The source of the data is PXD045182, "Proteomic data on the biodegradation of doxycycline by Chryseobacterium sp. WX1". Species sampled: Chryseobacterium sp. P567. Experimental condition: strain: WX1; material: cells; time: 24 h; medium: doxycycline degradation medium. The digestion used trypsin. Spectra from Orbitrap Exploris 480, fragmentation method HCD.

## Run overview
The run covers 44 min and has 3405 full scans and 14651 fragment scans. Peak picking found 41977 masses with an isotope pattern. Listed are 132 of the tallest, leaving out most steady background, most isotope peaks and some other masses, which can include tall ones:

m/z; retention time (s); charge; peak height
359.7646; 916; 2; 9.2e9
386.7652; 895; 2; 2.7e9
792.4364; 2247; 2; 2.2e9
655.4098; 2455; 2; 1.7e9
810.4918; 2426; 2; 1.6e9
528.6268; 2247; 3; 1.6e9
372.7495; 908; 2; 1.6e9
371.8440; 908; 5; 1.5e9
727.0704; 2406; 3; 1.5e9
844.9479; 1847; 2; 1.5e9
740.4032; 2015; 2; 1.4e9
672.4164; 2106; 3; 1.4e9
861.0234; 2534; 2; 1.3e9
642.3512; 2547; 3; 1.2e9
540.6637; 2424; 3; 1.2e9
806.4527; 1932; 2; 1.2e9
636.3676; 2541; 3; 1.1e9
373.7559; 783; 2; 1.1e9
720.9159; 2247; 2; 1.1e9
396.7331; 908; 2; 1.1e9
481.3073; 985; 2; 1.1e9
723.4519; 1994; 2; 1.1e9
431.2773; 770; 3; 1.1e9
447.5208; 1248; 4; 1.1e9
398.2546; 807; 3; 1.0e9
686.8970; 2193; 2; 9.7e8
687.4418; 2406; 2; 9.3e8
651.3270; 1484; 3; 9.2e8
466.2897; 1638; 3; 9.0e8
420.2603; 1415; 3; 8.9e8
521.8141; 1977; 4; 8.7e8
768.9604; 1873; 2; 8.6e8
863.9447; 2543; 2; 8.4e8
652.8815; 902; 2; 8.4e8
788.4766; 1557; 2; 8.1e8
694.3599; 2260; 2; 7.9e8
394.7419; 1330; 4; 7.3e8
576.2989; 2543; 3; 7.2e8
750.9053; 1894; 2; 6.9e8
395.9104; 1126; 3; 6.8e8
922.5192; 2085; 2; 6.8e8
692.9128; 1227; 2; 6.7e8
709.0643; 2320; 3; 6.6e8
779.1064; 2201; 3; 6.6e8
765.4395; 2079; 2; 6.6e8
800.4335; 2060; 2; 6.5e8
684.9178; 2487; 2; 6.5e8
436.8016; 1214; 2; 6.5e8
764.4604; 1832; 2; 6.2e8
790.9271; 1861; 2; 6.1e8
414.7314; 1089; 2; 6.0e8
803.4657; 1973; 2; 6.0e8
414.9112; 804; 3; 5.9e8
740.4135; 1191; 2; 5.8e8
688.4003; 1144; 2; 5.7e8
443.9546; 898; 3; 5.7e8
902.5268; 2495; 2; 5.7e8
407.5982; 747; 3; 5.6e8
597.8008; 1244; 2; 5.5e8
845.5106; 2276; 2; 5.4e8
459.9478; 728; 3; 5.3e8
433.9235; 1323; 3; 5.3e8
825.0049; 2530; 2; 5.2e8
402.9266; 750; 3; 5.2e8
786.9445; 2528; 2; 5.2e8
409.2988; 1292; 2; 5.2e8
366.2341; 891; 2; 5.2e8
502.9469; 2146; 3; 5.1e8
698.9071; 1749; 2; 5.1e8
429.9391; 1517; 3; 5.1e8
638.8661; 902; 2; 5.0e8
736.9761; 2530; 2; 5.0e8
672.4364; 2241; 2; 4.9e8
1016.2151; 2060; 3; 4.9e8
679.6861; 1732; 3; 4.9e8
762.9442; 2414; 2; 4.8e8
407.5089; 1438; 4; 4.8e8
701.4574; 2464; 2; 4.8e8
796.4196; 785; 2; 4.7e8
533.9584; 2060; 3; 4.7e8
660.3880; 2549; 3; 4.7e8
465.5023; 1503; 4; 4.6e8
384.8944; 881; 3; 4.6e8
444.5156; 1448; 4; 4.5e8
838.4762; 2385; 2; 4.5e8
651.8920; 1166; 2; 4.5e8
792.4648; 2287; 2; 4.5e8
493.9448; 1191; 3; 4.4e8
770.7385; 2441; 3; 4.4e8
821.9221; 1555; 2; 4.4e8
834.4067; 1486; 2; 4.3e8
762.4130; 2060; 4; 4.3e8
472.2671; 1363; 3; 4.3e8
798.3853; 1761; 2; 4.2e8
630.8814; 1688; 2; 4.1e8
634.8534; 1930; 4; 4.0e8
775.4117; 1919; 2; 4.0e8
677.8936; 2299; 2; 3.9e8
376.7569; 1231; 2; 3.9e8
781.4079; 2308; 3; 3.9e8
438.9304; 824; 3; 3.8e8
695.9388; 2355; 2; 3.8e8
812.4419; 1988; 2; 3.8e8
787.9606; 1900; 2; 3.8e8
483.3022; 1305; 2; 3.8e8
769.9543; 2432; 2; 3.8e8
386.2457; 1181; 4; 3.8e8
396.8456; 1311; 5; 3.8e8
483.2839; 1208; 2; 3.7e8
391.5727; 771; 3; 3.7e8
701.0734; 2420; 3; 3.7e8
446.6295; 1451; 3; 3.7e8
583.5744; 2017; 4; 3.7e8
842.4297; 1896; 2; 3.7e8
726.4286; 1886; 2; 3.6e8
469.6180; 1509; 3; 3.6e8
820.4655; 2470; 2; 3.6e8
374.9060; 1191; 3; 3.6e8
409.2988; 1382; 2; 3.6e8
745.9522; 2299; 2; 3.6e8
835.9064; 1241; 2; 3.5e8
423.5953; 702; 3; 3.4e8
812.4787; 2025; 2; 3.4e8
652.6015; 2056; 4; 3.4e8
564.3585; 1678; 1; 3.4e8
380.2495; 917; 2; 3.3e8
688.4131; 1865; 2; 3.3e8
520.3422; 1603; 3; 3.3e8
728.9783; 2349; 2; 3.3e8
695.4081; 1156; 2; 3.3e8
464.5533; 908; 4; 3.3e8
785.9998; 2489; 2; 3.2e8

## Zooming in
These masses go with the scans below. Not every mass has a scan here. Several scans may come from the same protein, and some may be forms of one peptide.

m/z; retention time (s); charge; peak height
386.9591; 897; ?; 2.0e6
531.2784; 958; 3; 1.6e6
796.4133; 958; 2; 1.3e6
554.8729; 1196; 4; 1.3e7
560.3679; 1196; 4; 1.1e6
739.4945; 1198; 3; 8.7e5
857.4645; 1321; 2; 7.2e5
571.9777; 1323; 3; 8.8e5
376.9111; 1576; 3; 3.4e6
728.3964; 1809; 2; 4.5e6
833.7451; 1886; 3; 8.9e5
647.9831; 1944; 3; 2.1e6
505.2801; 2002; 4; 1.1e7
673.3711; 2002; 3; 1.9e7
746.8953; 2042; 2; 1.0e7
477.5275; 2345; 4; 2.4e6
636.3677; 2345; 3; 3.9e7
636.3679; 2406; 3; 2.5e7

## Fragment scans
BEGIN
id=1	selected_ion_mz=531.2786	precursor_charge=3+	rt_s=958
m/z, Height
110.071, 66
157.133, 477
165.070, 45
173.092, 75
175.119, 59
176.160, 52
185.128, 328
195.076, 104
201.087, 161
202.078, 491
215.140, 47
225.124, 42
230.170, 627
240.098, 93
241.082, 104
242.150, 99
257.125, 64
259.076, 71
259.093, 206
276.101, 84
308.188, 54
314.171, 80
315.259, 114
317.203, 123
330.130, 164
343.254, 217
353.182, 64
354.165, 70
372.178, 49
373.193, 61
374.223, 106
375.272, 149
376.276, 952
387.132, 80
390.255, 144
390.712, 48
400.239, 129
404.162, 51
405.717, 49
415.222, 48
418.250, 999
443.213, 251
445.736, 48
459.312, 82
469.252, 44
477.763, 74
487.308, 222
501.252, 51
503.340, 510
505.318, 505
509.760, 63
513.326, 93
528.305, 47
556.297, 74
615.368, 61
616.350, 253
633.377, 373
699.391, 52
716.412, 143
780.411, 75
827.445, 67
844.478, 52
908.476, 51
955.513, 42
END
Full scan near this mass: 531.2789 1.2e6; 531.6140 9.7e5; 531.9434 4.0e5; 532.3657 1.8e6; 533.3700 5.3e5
Top candidate: LAEEIQQM(ox)QEK(tmt) [0.99]
What each peak is:
157.13,a2+
185.13,b2+
230.17,whole tag
308.19,y3-H2O++
314.17,b3+
330.13,internal AEE
354.17,internal EEI-H2O
372.18,internal EEI
376.28,y1+
390.71,y4++
404.16,internal QQM(ox)
443.21,b4+
445.74,y5-H2O++
487.31,y2-H2O+
505.32,y2+
509.76,y6-H2O++
528.31,a5+
556.30,b5+
615.37,y3-H2O+
616.35,y3-NH3+
633.38,y3+
716.41,y4-CH4SO+
780.41,y4+
844.48,y5-CH4SO+
908.48,y5+

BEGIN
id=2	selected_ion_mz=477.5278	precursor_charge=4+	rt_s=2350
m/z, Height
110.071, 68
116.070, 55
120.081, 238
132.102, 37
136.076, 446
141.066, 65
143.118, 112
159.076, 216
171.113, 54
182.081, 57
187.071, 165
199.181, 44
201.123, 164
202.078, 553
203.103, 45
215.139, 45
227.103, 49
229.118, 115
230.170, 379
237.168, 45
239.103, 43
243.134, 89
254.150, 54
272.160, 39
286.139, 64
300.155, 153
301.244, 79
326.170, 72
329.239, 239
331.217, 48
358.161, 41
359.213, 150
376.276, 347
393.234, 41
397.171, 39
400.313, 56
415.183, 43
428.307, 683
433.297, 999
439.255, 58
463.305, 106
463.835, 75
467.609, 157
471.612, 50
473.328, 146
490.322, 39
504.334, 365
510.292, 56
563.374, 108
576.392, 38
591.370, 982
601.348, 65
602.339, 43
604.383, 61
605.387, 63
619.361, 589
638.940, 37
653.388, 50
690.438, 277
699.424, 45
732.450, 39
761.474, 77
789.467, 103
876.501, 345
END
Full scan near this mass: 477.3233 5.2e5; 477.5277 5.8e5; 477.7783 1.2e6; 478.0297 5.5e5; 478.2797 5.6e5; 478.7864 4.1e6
Top candidate: (tmt)-VVYVADLQ(deam)GLN(deam)AGK(tmt) [0.95]
What each peak is:
136.08,Imm-Y
143.12,internal VA-CO
159.08,internal AD-CO
171.11,internal VA
187.07,internal AD
201.12,internal DL-CO
215.14,internal LQ(deam)-CO
229.12,internal DL
230.17,whole tag
243.13,internal LQ(deam)
286.14,internal VAD
300.16,internal ADL
301.24,a1+
329.24,b1+
358.16,internal DLQ(deam)
376.28,y1+
400.31,a2+
415.18,internal DLQ(deam)G
428.31,b2+
433.30,y2+
504.33,y3+
563.37,a3+
591.37,b3+
601.35,y4-H2O+
602.34,y4-NH3+
619.36,y4+
690.44,b4+
732.45,y5+
761.47,b5+
789.47,y6+
876.50,b6+

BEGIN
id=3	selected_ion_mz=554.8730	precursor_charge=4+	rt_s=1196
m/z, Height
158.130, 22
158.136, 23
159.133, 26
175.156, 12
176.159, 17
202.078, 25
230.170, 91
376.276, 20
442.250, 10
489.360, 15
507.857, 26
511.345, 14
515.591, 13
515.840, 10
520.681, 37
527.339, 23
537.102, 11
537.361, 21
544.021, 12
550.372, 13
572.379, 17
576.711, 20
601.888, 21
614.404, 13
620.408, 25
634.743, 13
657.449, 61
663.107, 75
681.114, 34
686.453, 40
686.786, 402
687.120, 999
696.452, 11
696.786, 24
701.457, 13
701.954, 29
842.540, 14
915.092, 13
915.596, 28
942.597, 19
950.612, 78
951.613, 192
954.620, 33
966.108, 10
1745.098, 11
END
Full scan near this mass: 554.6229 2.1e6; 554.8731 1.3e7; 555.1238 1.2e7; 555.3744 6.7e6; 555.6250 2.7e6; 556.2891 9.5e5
Top candidate: (tmt)-K(tmt)K(tmt)EEK(tmt)PALK(tmt) [0.90]
What each peak is:
230.17,whole tag
376.28,y1+
489.36,y2+
507.86,y5++
520.68,b5+++
544.02,y8+++
550.37,precursor-H2O++++
572.38,y6++
576.71,b7+++
601.89,b4++
614.40,b8+++
657.45,y4+

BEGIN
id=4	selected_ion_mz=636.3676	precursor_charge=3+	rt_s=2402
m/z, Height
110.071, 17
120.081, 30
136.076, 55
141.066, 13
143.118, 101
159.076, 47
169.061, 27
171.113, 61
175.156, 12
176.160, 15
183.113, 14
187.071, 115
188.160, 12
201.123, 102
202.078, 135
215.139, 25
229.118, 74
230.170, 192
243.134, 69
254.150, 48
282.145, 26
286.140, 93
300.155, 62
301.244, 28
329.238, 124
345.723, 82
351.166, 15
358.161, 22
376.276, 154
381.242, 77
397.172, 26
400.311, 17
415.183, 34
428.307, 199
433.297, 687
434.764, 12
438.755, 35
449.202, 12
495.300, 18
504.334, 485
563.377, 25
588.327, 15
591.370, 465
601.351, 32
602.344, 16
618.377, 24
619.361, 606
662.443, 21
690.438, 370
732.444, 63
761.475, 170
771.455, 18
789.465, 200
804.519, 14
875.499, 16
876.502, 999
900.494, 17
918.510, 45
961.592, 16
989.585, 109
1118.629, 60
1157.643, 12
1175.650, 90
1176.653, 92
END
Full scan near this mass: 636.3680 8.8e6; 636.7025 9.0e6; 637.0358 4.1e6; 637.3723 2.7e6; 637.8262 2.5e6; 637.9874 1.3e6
Top candidate: (tmt)-VVYVADLEGLN(deam)AGK(tmt) [0.99]
What each peak is:
136.08,Imm-Y
143.12,internal VA-CO
159.08,internal AD-CO
171.11,internal VA
187.07,internal AD
201.12,internal DL-CO
215.14,internal LE-CO
229.12,internal DL
230.17,whole tag
243.13,internal LE
286.14,internal VAD
300.16,internal ADL
301.24,a1+
329.24,b1+
358.16,internal DLE
376.28,y1+
400.31,a2+
415.18,internal DLEG
428.31,b2+
433.30,y2+
449.20,internal YVAD
504.33,y3+
563.38,a3+
591.37,b3+
601.35,y4-H2O+
619.36,y4+
662.44,a4+
690.44,b4+
732.44,y5+
761.48,b5+
789.47,y6+
876.50,b6+
900.49,y7-H2O+
918.51,y7+
961.59,a7+
989.59,b7+
1118.63,b8+
1157.64,b9-H2O+
1175.65,b9+
1176.65,b9+ M+1

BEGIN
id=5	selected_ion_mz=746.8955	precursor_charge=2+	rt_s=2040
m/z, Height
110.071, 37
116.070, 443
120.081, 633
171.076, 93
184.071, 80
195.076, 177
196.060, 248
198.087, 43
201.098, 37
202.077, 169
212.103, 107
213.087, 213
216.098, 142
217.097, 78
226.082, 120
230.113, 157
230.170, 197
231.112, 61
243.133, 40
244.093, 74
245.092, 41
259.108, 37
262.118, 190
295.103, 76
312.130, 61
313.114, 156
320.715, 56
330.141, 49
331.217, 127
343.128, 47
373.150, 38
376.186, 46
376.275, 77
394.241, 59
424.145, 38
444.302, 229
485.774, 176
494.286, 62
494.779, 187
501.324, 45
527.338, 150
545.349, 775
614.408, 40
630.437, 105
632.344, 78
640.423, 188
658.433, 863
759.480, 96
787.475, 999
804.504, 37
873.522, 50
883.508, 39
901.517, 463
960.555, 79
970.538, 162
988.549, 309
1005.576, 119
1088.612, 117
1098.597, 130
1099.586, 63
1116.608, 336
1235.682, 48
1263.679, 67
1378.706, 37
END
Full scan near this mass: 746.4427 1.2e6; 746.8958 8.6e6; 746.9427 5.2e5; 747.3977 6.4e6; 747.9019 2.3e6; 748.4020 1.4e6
Top candidate: (tmt)-TLTIENSQFNP [0.99]
What each peak is:
116.07,y1+
120.08,Imm-F
198.09,internal SQ-H2O
212.10,y2-H2O+
213.09,y2-NH3+
216.10,internal SQ
226.08,internal EN-H2O
230.11,y2+
230.17,whole tag
243.13,internal IE
244.09,internal EN
262.12,internal FN
312.13,internal NSQ-H2O
330.14,internal NSQ
331.22,b1+
444.30,b2+
527.34,b3-H2O+
545.35,b3+
630.44,a4+
640.42,b4-H2O+
658.43,b4+
759.48,a5+
787.48,b5+
873.52,a6+
883.51,b6-H2O+
901.52,b6+
960.56,a7+
970.54,b7-H2O+
988.55,b7+
1088.61,a8+
1098.60,b8-H2O+
1099.59,b8-NH3+
1116.61,b8+
1235.68,a9+
1263.68,b9+

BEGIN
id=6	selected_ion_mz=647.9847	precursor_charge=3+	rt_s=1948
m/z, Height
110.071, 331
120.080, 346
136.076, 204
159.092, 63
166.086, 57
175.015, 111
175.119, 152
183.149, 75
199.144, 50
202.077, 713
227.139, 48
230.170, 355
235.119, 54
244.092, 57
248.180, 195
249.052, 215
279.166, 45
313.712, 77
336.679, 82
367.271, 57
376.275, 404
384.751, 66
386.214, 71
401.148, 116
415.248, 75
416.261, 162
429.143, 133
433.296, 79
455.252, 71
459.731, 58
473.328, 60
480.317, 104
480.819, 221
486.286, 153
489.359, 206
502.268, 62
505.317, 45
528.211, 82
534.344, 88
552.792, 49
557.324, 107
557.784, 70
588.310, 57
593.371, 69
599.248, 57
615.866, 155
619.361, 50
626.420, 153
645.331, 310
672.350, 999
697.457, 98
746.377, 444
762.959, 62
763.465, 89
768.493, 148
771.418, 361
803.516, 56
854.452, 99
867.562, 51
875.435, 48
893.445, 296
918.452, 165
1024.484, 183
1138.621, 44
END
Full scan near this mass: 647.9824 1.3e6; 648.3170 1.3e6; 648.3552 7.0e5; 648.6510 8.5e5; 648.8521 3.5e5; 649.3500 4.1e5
Top candidate: (tmt)-ANAADVM(ox)MFTGGDQLR [0.99]
What each peak is:
120.08,Imm-F
175.12,y1+
230.17,whole tag
415.25,b2+
416.26,y3+
486.29,b3+
557.32,b4+
588.31,y5+
645.33,y6+
672.35,b5+
746.38,y7+
771.42,b6+
854.45,b7-CH4SO+
875.44,y8-H2O+
893.45,y8+
918.45,b7+
1024.48,y9+

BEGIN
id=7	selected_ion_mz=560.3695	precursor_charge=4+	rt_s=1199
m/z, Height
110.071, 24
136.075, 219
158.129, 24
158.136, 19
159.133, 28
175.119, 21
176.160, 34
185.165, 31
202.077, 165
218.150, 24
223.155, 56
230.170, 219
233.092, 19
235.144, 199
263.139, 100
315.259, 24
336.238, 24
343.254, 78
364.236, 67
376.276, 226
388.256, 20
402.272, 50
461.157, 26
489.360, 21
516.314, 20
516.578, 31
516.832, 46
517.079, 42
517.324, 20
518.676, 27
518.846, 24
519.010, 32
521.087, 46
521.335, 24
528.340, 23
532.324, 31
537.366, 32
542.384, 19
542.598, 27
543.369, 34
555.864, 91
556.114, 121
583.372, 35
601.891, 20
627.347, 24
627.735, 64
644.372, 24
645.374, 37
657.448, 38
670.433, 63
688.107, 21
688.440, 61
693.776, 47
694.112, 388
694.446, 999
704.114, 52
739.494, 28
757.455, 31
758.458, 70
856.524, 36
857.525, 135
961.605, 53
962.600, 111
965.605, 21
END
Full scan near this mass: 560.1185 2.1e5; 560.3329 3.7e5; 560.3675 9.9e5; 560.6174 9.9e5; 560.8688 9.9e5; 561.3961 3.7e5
Top candidate: (tmt)-K(tmt)K(tmt)EEK(tmt)PALK(tmt), carrying a sodium ion in place of a proton (+21.982 Da) at an undetermined site [0.40]
What each peak is:
230.17,whole tag
376.28,y1+
489.36,y2+
537.37,b3++
542.38,y3-H2O+
543.37,y3-NH3+
555.86,precursor-H2O++++
556.11,precursor-NH3++++
583.37,y6++
657.45,y4+

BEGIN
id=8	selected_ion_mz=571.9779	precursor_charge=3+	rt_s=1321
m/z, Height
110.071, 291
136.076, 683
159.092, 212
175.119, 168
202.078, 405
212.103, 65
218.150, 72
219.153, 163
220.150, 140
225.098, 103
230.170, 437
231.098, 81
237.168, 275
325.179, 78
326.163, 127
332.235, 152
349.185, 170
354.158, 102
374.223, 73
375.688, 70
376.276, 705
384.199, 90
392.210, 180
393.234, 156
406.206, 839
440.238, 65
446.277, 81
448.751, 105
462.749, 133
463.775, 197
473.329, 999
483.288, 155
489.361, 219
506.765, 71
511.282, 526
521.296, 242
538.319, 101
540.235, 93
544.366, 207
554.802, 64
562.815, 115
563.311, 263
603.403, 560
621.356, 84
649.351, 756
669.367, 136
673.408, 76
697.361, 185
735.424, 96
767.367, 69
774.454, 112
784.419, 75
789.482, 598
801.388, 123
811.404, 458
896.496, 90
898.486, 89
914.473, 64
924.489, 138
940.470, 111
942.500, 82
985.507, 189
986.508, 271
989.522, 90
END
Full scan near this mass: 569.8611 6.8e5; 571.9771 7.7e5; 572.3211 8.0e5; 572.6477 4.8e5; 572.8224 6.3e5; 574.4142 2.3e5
Top candidate: (tmt)-YQQYQTEAPK(tmt) [0.99]
What each peak is:
136.08,Imm-Y
230.17,whole tag
237.17,y2++
376.28,y1+
393.23,b1+
473.33,y2+
521.30,b2+
544.37,y3+
621.36,a3+
649.35,b3+
673.41,y4+
774.45,y5+
940.47,b5+

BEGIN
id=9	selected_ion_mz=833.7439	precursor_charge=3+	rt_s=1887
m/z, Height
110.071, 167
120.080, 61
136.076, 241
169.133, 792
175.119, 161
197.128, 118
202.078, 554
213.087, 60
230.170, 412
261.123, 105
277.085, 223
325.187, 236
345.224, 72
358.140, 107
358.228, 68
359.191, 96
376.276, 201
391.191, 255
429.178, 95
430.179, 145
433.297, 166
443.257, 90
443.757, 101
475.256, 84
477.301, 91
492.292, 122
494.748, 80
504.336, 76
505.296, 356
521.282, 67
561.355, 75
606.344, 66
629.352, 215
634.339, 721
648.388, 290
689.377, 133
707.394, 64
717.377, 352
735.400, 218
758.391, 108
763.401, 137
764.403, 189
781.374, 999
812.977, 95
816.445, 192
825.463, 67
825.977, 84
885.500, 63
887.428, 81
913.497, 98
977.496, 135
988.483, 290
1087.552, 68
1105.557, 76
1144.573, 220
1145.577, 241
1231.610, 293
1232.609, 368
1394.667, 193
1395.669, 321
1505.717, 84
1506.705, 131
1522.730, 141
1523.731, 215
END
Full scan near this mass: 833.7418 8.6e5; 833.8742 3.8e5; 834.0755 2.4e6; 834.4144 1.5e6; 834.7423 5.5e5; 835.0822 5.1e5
Top candidate: (tmt)-AGFEM(ox)PVQYSGVTEEHFAVR [0.99]
What each peak is:
110.07,Imm-H
120.08,Imm-F
136.08,Imm-Y
169.13,internal PV-CO
175.12,y1+
197.13,internal PV
230.17,whole tag
277.09,internal EM(ox)
325.19,internal PVQ
345.22,y3+
358.23,b2+
477.30,a3+
492.29,y4+
494.75,y8++
505.30,b3+
606.34,a4+
629.35,y5+
634.34,b4+
717.38,b5-CH4SO+
758.39,y6+
781.37,b5+
887.43,y7+
913.50,b7-CH4SO+
977.50,b7+
988.48,y8+
1087.55,y9+
1105.56,b8+
1144.57,y10+
1145.58,y10+ M+1
1231.61,y11+
1232.61,y11+ M+1
1394.67,y12+
1395.67,y12+ M+1
1522.73,y13+
1523.73,y13+ M+1

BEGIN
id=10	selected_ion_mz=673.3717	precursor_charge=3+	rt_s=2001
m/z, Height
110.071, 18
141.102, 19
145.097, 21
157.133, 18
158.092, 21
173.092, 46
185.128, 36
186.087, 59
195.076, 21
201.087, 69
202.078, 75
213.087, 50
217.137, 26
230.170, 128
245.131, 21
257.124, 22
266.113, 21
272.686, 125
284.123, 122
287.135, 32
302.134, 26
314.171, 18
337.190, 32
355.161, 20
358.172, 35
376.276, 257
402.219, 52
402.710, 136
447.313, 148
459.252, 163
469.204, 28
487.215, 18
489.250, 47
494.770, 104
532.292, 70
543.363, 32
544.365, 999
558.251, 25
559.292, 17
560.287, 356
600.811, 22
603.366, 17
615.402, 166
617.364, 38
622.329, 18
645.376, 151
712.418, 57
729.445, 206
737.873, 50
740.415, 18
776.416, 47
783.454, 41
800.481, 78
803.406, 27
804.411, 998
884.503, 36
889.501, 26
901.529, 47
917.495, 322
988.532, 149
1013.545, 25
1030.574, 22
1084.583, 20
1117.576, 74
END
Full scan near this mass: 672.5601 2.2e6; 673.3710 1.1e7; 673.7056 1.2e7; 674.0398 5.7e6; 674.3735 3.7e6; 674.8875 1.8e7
Top candidate: (tmt)-GN(deam)SALMIAETANAPAK(tmt) [0.98]
What each peak is:
145.10,internal TA-CO
157.13,internal AL-CO
158.09,internal AN-CO
173.09,internal TA
185.13,internal AL
186.09,internal AN
201.09,internal AE
217.14,internal LM-CO
230.17,whole tag
245.13,internal LM
257.12,internal ANA
272.69,y3++
284.12,internal AET-H2O
287.14,internal TAN
302.13,internal AET
314.17,internal IAE
358.17,internal TANA
376.28,y1+
402.22,b2+
447.31,y2+
489.25,b3+
532.29,a4+
544.37,y3+
560.29,b4+
615.40,y4+
712.42,y5-NH3+
729.45,y5+
776.42,a6+
783.45,y6-NH3+
800.48,y6+
804.41,b6+
884.50,y7-NH3+
889.50,a7+
901.53,y7+
917.50,b7+
988.53,b8+
1013.55,y8-NH3+
1030.57,y8+
1084.58,y9-NH3+
1117.58,b9+

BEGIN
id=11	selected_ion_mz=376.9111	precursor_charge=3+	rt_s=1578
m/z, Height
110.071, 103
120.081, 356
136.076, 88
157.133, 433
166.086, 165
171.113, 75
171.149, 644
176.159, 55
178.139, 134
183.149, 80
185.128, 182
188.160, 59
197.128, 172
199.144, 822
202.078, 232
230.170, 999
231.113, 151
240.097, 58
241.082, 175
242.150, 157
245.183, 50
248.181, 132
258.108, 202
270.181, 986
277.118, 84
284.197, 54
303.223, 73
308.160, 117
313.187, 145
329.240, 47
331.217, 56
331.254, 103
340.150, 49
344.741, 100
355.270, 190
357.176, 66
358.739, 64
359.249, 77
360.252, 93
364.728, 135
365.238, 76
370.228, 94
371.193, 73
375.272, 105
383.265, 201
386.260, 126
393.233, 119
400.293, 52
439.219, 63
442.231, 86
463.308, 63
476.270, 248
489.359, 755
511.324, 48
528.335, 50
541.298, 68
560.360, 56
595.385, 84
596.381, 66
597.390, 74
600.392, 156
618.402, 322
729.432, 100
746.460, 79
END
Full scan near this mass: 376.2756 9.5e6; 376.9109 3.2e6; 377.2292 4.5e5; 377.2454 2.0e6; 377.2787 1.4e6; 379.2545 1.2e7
Top candidate: VVAIQEIK(tmt) [0.98]
What each peak is:
171.15,a2+
199.14,b2+
230.17,whole tag
245.18,y2++
270.18,b3+
284.20,internal VAI
313.19,internal AIQ
355.27,a4+
359.25,y1-NH3+
364.73,y4-H2O++
371.19,internal IQE
383.27,b4+
442.23,internal AIQE
489.36,y2+
511.32,b5+
600.39,y3-H2O+
618.40,y3+
729.43,y4-NH3+
746.46,y4+

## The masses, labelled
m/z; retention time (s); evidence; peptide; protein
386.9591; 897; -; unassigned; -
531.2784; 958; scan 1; LAEEIQQM(ox)QEK(tmt); OmpH family outer membrane protein (A0A411DNX3)
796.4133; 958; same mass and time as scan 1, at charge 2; LAEEIQQM(ox)QEK(tmt); OmpH family outer membrane protein (A0A411DNX3)
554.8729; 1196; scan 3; (tmt)-K(tmt)K(tmt)EEK(tmt)PALK(tmt); rplJ
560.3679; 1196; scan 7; (tmt)-K(tmt)K(tmt)EEK(tmt)PALK(tmt) plus a sodium ion in place of a proton (+21.982 Da), site not determined (only a guess); rplJ, if the peptide is right
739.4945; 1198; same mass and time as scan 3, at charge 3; (tmt)-K(tmt)K(tmt)EEK(tmt)PALK(tmt); rplJ
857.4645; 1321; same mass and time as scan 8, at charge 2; (tmt)-YQQYQTEAPK(tmt); OmpH family outer membrane protein (A0A411DNX3)
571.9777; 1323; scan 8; (tmt)-YQQYQTEAPK(tmt); OmpH family outer membrane protein (A0A411DNX3)
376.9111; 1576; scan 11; VVAIQEIK(tmt); rplJ
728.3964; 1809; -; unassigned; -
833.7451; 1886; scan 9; (tmt)-AGFEM(ox)PVQYSGVTEEHFAVR; gcvT
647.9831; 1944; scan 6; (tmt)-ANAADVM(ox)MFTGGDQLR; Cyanophycinase (A0A411DQF2)
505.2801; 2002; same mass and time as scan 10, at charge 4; (tmt)-GN(deam)SALMIAETANAPAK(tmt); rplJ
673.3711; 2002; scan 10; (tmt)-GN(deam)SALMIAETANAPAK(tmt); rplJ
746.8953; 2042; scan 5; (tmt)-TLTIENSQFNP; Cyanophycinase (A0A411DQF2)
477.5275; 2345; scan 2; (tmt)-VVYVADLQ(deam)GLN(deam)AGK(tmt); a variant or close relative of rplJ
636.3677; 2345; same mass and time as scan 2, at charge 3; (tmt)-VVYVADLQ(deam)GLN(deam)AGK(tmt); a variant or close relative of rplJ
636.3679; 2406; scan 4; (tmt)-VVYVADLEGLN(deam)AGK(tmt); rplJ

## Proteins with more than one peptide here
- Scans 1 and 8: 2 peptides of OmpH family outer membrane protein (EU348_12730, A0A411DNX3, Chryseobacterium indologenes). These scans cover residues 69-78 and 94-104 of its 167 residues.
- Scans 2, 3, 4, 10 and 11: 5 peptides of Large ribosomal subunit protein uL10 (rplJ, A0A411DI83, Chryseobacterium indologenes) or of its close relatives. Scan 7 may belong here too.
- Scans 5 and 6: 2 peptides of Cyanophycinase (EU348_15955, A0A411DQF2, Chryseobacterium indologenes). These scans cover residues 105-120 and 281-291 of its 296 residues.